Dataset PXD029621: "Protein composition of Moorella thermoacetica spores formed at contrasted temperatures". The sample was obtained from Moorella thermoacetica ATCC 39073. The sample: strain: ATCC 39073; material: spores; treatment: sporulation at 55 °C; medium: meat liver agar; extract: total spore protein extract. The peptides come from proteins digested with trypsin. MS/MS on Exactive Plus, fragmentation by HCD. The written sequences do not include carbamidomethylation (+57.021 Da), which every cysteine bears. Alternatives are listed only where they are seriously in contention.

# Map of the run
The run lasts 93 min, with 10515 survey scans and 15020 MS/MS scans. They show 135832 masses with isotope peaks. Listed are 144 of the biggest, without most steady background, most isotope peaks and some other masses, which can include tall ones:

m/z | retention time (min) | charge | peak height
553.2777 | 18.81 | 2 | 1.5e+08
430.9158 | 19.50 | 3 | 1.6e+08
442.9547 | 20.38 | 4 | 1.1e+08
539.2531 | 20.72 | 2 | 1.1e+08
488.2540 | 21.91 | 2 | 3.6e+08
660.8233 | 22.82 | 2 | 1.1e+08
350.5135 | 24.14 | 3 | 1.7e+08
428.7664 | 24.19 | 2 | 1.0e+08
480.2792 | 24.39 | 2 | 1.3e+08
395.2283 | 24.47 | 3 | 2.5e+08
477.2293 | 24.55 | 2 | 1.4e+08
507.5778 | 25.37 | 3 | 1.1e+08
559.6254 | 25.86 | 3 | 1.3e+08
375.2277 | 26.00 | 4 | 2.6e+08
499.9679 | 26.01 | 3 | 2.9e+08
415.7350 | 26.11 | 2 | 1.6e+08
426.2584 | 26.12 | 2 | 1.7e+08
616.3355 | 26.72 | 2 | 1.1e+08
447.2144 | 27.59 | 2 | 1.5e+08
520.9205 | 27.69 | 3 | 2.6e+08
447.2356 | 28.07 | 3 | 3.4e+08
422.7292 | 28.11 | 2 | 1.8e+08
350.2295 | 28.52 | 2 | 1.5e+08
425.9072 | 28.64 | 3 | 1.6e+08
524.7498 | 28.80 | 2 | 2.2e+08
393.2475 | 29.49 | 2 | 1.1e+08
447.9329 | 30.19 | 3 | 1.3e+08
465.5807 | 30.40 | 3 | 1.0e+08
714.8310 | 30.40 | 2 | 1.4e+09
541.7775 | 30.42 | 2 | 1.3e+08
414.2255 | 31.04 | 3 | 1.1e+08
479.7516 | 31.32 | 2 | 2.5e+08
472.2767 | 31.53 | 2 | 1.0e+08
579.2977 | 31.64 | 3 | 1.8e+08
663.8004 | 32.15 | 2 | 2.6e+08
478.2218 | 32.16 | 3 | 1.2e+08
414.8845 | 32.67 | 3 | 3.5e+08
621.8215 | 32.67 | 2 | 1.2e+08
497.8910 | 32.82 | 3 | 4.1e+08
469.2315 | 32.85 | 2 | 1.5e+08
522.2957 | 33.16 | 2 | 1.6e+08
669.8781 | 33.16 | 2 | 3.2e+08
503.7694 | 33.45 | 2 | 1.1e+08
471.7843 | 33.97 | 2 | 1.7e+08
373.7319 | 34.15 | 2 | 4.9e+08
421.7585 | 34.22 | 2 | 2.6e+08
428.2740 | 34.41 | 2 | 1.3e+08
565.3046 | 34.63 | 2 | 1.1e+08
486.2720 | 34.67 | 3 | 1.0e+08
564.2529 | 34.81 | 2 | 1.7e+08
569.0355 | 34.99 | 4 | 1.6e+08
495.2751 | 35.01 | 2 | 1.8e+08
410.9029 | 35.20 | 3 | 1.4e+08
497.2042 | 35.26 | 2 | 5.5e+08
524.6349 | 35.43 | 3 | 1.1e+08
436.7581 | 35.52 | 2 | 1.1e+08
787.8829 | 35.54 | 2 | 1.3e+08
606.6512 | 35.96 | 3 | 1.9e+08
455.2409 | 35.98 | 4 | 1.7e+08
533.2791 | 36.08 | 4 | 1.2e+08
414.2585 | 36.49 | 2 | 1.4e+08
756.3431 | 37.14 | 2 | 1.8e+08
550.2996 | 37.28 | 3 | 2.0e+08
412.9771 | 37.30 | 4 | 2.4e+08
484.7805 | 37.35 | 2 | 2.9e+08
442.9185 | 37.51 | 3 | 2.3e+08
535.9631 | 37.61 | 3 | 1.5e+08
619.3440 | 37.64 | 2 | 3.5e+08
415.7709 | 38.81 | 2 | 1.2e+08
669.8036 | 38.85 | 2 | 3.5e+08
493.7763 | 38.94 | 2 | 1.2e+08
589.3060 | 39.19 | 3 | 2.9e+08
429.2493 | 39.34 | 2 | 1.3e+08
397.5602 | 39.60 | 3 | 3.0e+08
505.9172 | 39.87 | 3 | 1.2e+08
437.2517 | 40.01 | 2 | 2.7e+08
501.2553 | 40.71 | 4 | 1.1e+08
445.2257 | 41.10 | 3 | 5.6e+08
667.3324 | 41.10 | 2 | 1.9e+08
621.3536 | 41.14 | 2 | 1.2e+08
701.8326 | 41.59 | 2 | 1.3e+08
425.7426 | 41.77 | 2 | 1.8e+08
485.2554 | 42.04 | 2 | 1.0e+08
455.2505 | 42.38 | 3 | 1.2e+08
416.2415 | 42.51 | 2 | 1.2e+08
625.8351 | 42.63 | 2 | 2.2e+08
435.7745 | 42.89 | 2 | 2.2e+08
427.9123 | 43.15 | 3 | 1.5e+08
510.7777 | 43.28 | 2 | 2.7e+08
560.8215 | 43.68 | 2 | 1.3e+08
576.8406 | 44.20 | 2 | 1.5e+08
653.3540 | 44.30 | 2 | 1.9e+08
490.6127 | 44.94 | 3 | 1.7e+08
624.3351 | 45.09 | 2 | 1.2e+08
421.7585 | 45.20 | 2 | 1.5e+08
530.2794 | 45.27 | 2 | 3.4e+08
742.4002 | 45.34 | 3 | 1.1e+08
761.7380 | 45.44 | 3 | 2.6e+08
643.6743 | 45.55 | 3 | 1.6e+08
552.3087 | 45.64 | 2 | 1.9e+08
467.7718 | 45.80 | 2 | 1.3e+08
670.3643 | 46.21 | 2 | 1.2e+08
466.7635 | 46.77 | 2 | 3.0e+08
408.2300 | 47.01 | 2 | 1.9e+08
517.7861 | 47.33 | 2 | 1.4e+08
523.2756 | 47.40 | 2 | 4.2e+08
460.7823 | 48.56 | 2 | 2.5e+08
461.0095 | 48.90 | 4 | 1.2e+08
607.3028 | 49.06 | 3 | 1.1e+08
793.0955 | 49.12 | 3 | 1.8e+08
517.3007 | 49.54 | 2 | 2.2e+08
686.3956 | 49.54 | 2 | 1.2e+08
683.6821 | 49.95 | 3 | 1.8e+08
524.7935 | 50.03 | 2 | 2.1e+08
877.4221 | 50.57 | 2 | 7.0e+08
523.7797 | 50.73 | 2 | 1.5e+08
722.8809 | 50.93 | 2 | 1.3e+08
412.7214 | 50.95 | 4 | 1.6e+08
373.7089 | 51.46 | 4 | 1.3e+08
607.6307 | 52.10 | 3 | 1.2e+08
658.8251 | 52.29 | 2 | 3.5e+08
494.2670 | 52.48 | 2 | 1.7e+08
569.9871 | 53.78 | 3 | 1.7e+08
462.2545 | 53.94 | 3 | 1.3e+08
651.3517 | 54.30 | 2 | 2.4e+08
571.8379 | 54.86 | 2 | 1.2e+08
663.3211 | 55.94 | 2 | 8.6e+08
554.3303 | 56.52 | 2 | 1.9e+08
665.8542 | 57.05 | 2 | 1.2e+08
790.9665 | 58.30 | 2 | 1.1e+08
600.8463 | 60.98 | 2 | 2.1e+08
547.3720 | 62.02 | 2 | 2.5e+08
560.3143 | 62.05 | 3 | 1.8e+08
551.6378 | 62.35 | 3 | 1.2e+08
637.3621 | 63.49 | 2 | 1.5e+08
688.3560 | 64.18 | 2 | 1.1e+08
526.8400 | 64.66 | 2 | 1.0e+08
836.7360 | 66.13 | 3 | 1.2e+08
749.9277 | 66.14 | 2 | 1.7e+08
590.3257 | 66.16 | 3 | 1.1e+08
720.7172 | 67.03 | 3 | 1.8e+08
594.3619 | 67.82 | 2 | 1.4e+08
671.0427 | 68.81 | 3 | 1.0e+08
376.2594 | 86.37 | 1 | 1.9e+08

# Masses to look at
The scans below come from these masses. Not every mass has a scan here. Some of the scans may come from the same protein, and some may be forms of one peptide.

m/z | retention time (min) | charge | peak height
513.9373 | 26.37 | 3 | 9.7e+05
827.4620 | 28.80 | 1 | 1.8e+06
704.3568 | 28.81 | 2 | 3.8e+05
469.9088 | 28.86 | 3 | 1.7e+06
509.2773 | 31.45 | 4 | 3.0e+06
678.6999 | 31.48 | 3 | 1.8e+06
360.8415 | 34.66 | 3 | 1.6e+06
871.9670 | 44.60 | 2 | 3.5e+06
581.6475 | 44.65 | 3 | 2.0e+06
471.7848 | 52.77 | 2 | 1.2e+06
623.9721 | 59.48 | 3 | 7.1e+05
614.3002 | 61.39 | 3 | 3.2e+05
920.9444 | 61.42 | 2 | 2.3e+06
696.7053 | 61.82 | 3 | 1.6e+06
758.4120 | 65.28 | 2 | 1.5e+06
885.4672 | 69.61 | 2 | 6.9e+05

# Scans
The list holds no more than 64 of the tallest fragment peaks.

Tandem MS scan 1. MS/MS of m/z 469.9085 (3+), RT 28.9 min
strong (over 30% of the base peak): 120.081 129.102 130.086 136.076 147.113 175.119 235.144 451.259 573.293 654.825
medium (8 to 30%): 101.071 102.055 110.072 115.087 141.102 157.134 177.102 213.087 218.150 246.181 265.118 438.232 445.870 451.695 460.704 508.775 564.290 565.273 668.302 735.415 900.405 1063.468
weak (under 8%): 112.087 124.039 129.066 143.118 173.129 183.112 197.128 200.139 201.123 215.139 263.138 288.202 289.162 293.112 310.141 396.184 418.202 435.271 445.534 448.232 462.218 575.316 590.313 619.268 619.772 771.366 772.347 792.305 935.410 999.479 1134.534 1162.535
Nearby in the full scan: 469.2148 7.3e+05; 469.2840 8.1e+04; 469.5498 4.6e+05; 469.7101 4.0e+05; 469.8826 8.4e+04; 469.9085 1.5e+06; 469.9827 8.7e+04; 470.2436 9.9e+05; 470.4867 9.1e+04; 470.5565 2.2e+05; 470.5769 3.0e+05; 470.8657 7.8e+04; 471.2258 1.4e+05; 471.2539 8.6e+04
Peptide call: VYEDERELQVK (99%)
Matched peaks: imm(Y) = 136.076; y1-H2O = 129.102; y1 = 147.113; y10 2+ = 654.825; y1-NH3 = 130.086; a2 = 235.144; y9 2+ = 573.293; y7 2+ = 451.259; y2 = 246.181; imm(Q) = 101.071; imm(E) = 102.055; int(YE-CO) = 265.118; y8 2+ = 508.775; y9-H2O 2+ = 564.290; int(YE) = 293.112; a9 = 1134.534; b2 = 263.138; b9 = 1162.535; imm(R-NH3) = 112.087

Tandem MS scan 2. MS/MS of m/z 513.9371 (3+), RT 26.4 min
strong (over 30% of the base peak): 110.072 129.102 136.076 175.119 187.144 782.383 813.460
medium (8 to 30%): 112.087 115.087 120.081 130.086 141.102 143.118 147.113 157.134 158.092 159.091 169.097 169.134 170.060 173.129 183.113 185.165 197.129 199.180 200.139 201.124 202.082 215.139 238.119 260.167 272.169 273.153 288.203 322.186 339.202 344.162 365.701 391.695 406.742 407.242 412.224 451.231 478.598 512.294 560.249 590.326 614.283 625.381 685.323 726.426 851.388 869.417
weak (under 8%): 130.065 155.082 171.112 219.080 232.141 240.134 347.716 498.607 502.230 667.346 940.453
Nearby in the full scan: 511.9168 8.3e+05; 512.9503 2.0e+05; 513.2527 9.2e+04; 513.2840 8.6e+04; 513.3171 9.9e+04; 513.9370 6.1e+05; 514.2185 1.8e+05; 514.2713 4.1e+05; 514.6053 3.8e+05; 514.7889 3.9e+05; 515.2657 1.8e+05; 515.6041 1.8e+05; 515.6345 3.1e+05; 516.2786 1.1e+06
Peptide call: KKPVM[Oxidation]ASPAYEFR (99%)
Matched peaks: y6 = 782.383; b2 2+ = 129.102; y1 = 175.119; imm(Y) = 136.076; imm(F) = 120.081; y2 = 322.186; y6 2+ = 391.695; y5 = 685.323; y1-NH3 = 158.092; int(PA-CO) = 141.102; int(PA) = 169.097; int(PV-CO) = 169.134; y3 = 451.231; imm(R-NH3) = 112.087; int(PV) = 197.129; y7 = 869.417; int(PVM[Oxidation]) = 344.162; int(M[Oxidation]A) = 219.080; int(PVM[Oxidation]AS) = 502.230; y8 = 940.453

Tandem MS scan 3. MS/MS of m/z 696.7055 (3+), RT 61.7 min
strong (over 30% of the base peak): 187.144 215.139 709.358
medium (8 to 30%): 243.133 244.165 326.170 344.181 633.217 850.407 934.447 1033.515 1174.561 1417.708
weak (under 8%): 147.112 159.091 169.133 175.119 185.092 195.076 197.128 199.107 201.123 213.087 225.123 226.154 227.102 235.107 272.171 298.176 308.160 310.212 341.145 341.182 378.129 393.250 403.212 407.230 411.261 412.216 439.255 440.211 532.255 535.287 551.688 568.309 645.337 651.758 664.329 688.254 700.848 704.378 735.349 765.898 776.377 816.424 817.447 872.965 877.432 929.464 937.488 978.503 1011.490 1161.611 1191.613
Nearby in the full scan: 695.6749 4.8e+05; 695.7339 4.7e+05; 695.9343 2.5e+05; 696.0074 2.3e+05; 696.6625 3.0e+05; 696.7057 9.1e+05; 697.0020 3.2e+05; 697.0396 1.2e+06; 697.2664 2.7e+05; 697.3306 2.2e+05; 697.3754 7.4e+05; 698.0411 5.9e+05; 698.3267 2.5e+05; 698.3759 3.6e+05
Peptide call: TIELTLPENVKWEQYPK (99%)
Matched peaks: a2 = 187.144; y11 2+ = 709.358; b2 = 215.139; y11 = 1417.708; b3 = 344.181; y2 = 244.165; b3-H2O = 326.170; y6 = 850.407; int(IE) = 243.133; y7 = 978.503; y12 2+ = 765.898; int(PEN) = 341.145; b2-H2O = 197.128; int(PENV) = 440.211; y15 2+ = 937.488; y1 = 147.112; y13 2+ = 816.424; int(PE) = 227.102; y2-H2O = 226.154; b4-H2O = 439.255; y3 = 407.230; y5 = 664.329; y14 2+ = 872.965; y9 = 1191.613; int(IE-H2O) = 225.123; imm(W) = 159.091; y4 = 535.287; int(PENVK) = 568.309; y11-NH3 2+ = 700.848; b12-NH3 2+ = 704.378; int(PE-CO) = 199.107

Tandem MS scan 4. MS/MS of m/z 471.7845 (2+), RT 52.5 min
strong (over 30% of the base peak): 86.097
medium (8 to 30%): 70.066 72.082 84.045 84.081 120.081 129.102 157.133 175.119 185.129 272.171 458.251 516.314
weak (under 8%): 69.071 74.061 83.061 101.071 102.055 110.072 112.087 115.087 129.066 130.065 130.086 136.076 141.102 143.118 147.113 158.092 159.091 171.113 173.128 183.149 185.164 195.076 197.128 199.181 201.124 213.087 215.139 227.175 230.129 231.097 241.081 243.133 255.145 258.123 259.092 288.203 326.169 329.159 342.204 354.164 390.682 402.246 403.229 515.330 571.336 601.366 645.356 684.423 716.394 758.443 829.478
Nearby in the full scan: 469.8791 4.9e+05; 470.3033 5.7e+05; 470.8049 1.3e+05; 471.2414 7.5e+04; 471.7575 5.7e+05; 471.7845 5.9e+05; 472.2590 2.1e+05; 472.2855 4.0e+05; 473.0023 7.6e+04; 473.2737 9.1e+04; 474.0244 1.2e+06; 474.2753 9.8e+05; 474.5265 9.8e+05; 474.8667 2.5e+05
Peptide call: LALEIIDR (99%)
Matched peaks: imm(L/I) = 86.097; y1 = 175.119; a2 = 157.133; imm(E-H2O) = 84.045; b2 = 185.129; y4 = 516.314; y5 = 645.356; y6 = 758.443; imm(E) = 102.055; y7 = 829.478; y3 = 403.229; y1-NH3 = 158.092; imm(R-NH3) = 112.087; int(IID) = 342.204

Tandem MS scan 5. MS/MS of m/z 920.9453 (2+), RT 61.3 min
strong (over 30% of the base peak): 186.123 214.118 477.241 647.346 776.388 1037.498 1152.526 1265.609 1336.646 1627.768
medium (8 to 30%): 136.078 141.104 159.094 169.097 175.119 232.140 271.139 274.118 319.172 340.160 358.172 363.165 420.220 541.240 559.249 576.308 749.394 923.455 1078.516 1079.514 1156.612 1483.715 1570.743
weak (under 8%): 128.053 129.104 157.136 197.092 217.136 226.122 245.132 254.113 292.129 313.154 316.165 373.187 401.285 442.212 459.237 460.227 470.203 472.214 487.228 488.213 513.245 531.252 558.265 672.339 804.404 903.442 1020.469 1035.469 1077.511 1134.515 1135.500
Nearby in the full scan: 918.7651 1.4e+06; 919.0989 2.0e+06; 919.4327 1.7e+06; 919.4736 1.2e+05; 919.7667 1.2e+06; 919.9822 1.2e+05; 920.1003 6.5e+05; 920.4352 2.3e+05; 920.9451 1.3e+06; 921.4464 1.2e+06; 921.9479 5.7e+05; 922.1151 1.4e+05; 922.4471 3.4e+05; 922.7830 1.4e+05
Peptide call: NVGSFAIDNFEAVGTSGR (99%)
Matched peaks: y11 = 1152.526; y12 = 1265.609; y5 = 477.241; a2 = 186.123; y13 = 1336.646; b2 = 214.118; y10 = 1037.498; y16 = 1627.768; y7 = 647.346; y8 = 776.388; y14 = 1483.715; y6 = 576.308; y9 = 923.455; b6-NH3 = 559.249; y1 = 175.119; int(GSFA) = 363.165; y2 = 232.140; b4-H2O = 340.160; y3 = 319.172; b3 = 271.139; y15 = 1570.743; int(GSF-H2O) = 274.118; b4 = 358.172; y4 = 420.220; int(GSF) = 292.129; y11-NH3 = 1135.500; b6-H2O = 558.265; b3-NH3 = 254.113; b5-H2O = 487.228; b5-NH3 = 488.213; y10-NH3 = 1020.469; b7-NH3 = 672.339; y11-H2O = 1134.515; b2-NH3 = 197.092

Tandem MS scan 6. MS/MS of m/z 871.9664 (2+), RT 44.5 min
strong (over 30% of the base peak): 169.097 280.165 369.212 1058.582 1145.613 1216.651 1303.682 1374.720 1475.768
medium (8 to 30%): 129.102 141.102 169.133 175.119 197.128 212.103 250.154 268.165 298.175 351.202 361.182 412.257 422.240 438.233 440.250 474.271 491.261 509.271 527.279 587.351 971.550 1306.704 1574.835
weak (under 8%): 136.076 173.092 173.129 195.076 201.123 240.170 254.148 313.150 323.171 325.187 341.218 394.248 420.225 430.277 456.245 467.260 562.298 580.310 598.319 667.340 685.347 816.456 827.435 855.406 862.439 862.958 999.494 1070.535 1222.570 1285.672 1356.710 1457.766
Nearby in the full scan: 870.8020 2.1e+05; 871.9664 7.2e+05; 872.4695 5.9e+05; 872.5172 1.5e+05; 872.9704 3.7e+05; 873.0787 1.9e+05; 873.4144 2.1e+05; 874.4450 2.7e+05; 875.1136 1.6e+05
Peptide call: APVTASASSTPSVIIGER (99%)
Matched peaks: y13 = 1303.682; y11 = 1145.613; y12 = 1216.651; y15 = 1475.768; b2 = 169.097; y10 = 1058.582; y14 = 1374.720; b4 = 369.212; int(PVT-H2O) = 280.165; b4-H2O = 351.202; y9 = 971.550; b3 = 268.165; int(PVT) = 298.175; a2 = 141.102; b5-H2O = 422.240; y1 = 175.119; int(PV-CO) = 169.133; b5 = 440.250; y3 = 361.182; b6-H2O = 509.271; int(PV) = 197.128; y16 = 1574.835; y5 = 587.351; y4 = 474.271; b6 = 527.279; b3-H2O = 250.154; a5 = 412.257; b7-H2O = 580.310; y13-H2O = 1285.672; precursor-H2O 2+ = 862.958; a4 = 341.218; b7 = 598.319; int(VT) = 201.123; int(TA) = 173.092; int(PVTAS) = 456.245; b8 = 685.347; b8-H2O = 667.340; y15-H2O = 1457.766; y14-H2O = 1356.710; int(VT-CO) = 173.129; y17-H2O 2+ = 827.435; a3 = 240.170

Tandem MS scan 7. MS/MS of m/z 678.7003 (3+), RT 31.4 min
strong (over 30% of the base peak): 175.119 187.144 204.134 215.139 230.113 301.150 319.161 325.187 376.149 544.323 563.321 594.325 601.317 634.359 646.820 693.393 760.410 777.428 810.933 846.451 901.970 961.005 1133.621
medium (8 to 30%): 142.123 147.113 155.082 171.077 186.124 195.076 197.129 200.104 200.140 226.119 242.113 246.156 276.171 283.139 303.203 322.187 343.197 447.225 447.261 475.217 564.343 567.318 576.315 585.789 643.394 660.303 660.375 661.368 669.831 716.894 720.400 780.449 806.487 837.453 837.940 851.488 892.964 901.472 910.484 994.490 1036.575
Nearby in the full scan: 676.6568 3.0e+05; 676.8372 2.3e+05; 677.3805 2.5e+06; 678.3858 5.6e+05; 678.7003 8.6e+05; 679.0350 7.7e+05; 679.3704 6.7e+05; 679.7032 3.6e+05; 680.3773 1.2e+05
Peptide call: ITQATSGNKPTEIVFKDGK (99%)
Matched peaks: y16 2+ = 846.451; y10 = 1133.621; y15 2+ = 810.933; y2 = 204.134; a2 = 187.144; int(TQ) = 230.113; y5 = 594.325; y3 = 319.161; y17-NH3 2+ = 901.970; y6 = 693.393; b2 = 215.139; y14 2+ = 760.410; y18 2+ = 961.005; b3-H2O = 325.187; y3-H2O = 301.150; y17 2+ = 910.484; b2-H2O = 197.129; y4 = 447.261; y16-NH3 2+ = 837.940; y16-H2O 2+ = 837.453; b9 = 901.472; y1 = 147.113; y5-H2O = 576.315; b3 = 343.197; y13 2+ = 716.894; y2-H2O = 186.124; int(FK) = 276.171; y10 2+ = 567.318; int(QA) = 200.104; y9 = 1036.575

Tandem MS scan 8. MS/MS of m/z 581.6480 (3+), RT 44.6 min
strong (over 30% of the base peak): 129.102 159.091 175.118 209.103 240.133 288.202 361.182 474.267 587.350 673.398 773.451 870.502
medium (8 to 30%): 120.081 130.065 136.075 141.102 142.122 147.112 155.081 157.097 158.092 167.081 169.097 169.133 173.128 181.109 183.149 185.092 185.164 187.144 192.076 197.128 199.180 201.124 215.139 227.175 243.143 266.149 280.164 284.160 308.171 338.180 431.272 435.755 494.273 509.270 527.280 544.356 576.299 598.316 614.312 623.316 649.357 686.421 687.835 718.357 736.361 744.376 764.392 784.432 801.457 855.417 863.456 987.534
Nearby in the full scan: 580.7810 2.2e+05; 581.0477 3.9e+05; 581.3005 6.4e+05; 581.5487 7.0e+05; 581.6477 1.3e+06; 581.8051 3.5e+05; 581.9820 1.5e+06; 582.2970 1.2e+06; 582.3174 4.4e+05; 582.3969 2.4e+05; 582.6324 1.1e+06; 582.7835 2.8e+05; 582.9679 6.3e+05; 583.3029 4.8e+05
The same neutral mass as scan 6, at another charge and at about the same time. The peaks in common include that scan's b2, b6, b7, y1, y3, y4 and y5.
Peptide call: APVTASASSTPSVIIGER (99%)
Matched peaks: y8 = 870.502; y1 = 175.118; y5 = 587.350; y4 = 474.267; y7 = 773.451; y3 = 361.182; y6 = 686.421; y8 2+ = 435.755; b2 = 169.097; b6-H2O = 509.270; int(PSV) = 284.160; a2 = 141.102; int(PSV-H2O) = 266.149; y1-NH3 = 158.092; b10-H2O = 855.417; b6 = 527.280; b7 = 598.316
Probably co-isolated: EKLEEEWQELQKR/3 at m/z 582.30, with y3 = 431.272; y4 = 544.356; y5 = 673.398; y6 = 801.457; y7 = 987.534

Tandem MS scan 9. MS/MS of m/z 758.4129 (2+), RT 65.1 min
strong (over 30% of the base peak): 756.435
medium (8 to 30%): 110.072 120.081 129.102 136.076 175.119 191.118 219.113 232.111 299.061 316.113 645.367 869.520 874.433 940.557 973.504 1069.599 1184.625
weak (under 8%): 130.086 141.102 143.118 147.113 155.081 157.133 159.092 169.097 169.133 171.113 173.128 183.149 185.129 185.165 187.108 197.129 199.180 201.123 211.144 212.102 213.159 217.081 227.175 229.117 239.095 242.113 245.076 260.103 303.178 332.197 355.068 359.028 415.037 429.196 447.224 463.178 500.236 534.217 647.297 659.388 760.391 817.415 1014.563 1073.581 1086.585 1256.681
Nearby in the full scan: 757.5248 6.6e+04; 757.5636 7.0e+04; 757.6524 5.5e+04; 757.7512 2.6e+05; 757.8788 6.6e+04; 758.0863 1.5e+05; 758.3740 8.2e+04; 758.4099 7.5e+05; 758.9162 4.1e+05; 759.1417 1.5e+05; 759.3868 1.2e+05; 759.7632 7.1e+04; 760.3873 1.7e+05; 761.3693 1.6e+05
Peptide call: FAIDEALPGSLVAGR (99%)
Matched peaks: y8 = 756.435; imm(F) = 120.081; b2 = 219.113; y1 = 175.119; y9 = 869.520; y10 = 940.557; y12 = 1184.625; int(DEA) = 316.113; a2 = 191.118; y11 = 1069.599; int(AIDE) = 429.196; b6 = 647.297; int(LP-CO) = 183.149; int(SL) = 201.123; int(ID) = 229.117; int(VA-CO) = 143.118; int(PGS) = 242.113; b7 = 760.391; int(LV-CO) = 185.165; y3 = 303.178; int(DE) = 245.076; int(VA) = 171.113; y7 = 659.388; b4 = 447.224; int(LV) = 213.159; b3 = 332.197; int(AI-CO) = 157.133; int(DE-CO) = 217.081; int(SL-CO) = 173.128; int(AI) = 185.129; int(PG) = 155.081; int(LP) = 211.144

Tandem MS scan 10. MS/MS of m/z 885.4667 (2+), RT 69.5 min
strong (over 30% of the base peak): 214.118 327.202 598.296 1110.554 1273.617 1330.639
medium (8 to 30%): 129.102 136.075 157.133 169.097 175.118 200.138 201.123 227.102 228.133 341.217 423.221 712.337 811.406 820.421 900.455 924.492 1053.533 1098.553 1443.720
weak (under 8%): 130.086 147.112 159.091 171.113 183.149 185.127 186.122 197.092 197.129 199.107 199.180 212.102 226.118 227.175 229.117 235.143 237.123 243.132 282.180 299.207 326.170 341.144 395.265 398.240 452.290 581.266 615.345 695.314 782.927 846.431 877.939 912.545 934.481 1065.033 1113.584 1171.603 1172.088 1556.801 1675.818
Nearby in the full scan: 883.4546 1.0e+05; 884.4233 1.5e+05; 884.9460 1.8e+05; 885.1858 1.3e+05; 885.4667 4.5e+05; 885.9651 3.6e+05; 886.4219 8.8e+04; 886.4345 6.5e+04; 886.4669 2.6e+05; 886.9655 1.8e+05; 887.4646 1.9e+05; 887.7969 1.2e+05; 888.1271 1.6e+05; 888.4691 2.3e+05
Peptide call: VNLLGYGEIVNPYYR (99%)
Matched peaks: y11 = 1330.639; b2 = 214.118; y9 = 1110.554; b3 = 327.202; y4 = 598.296; y10 = 1273.617; y6 = 811.406; y1 = 175.118; imm(Y) = 136.075; y5 = 712.337; y7 = 924.492; y12 = 1443.720; y8 = 1053.533; int(NL) = 228.133; int(NL-CO) = 200.138; int(NLL) = 341.217; y4-NH3 = 581.266; b2-NH3 = 197.092; int(EI) = 243.132; int(LL-CO) = 199.180; int(NLLG) = 398.240; a2 = 186.122; int(NP) = 212.102; y13 = 1556.801; int(LG) = 171.113; int(LL) = 227.175; a3 = 299.207; y5-NH3 = 695.314; b8 = 846.431

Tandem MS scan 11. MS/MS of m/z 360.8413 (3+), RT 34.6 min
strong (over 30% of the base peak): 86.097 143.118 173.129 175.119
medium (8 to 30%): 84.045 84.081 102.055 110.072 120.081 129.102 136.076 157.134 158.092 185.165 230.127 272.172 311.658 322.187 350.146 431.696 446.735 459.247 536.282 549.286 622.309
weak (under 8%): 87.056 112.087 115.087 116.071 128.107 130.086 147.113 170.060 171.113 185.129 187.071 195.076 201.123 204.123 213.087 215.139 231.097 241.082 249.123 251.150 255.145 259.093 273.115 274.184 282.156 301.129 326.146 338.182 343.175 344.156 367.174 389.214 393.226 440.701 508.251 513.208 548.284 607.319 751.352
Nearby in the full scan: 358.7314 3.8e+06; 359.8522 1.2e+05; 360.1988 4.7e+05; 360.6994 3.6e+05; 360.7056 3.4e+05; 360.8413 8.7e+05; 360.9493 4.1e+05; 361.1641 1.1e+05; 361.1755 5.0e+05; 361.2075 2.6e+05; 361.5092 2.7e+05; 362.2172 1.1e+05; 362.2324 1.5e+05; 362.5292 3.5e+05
Peptide call: SLEEYHFR (99%)
Matched peaks: imm(L/I) = 86.097; y1 = 175.119; a2 = 173.129; imm(F) = 120.081; y2 = 322.187; imm(Y) = 136.076; imm(H) = 110.072; y6-H2O 2+ = 431.696; y3 2+ = 230.127; y3 = 459.247; y4 = 622.309; y1-NH3 = 158.092; y4 2+ = 311.658; imm(E-H2O) = 84.045; imm(E) = 102.055; int(EE-CO) = 231.097; y5-H2O 2+ = 367.174; b2 = 201.123; imm(R-NH3) = 112.087; y5 = 751.352; int(EE) = 259.093; int(EE-H2O) = 241.082; int(YH) = 301.129; y6 2+ = 440.701

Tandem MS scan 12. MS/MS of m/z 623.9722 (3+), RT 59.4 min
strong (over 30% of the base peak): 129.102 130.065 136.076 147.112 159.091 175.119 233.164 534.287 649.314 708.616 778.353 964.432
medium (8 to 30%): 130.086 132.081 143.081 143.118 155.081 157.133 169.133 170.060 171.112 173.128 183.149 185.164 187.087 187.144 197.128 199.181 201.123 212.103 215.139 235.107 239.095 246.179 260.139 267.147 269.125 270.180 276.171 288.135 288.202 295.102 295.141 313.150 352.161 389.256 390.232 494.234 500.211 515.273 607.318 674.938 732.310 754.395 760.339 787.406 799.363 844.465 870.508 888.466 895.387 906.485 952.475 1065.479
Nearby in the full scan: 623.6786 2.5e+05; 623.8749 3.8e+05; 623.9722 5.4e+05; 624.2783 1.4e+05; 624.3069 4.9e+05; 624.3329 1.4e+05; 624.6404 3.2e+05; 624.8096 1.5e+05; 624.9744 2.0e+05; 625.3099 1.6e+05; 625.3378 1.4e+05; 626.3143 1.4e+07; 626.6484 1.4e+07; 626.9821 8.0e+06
Peptide call: FKLPN[Deamidated]GFTWEDGSGSVK (90%)
Matched peaks: y1-H2O = 129.102; imm(W) = 159.091; y8 = 778.353; y7 = 649.314; y6 = 534.287; y9 = 964.432; y1 = 147.112; b2 = 276.171; y8-H2O = 760.339; b3 = 389.256; y1-NH3 = 130.086; b8-H2O = 888.466; b7-H2O = 787.406; y10 = 1065.479; y2 = 246.179; y4 = 390.232

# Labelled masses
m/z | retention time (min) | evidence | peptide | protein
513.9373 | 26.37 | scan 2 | KKPVM[Oxidation]ASPAYEFR | Sporulation protein YhbH (Q2RL48)
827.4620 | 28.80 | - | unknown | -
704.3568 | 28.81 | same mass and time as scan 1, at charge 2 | VYEDERELQVK | Copper amine oxidase-like protein (Q2RG10)
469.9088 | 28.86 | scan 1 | VYEDERELQVK | Copper amine oxidase-like protein (Q2RG10)
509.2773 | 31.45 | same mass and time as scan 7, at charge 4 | ITQATSGNKPTEIVFKDGK | Copper amine oxidase-like protein (Q2RG10)
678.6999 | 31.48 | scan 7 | ITQATSGNKPTEIVFKDGK | Copper amine oxidase-like protein (Q2RG10)
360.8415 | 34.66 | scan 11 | SLEEYHFR | Sporulation protein YhbH (Q2RL48)
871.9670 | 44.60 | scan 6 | APVTASASSTPSVIIGER | Copper amine oxidase-like protein (Q2RG10)
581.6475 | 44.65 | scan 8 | APVTASASSTPSVIIGER | Copper amine oxidase-like protein (Q2RG10)
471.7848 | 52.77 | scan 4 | LALEIIDR | Sporulation protein YhbH (Q2RL48)
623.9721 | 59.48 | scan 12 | FKLPN[Deamidated]GFTWEDGSGSVK | Copper amine oxidase-like protein (Q2RG10)
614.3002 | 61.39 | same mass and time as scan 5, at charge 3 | NVGSFAIDNFEAVGTSGR | Copper amine oxidase-like protein (Q2RG10)
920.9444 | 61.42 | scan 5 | NVGSFAIDNFEAVGTSGR | Copper amine oxidase-like protein (Q2RG10)
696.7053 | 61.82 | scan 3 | TIELTLPENVKWEQYPK | Copper amine oxidase-like protein (Q2RG10)
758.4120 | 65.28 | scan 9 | FAIDEALPGSLVAGR | Copper amine oxidase-like protein (Q2RG10)
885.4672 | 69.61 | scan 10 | VNLLGYGEIVNPYYR | Sporulation protein YhbH (Q2RL48)

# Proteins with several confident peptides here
- Scans 1, 3, 5, 6, 7, 8, 9 and 12: 7 peptides of Copper amine oxidase-like protein (Moth_2343, Q2RG10). These scans cover residues 211-227, 252-262, 344-375, 383-400, 406-424 and 456-473 of its 751 residues.
- Scans 2, 4, 10 and 11: 4 peptides of Sporulation protein YhbH (Moth_0511, Q2RL48). These scans cover residues 61-68, 139-151, 280-287 and 325-339 of its 387 residues.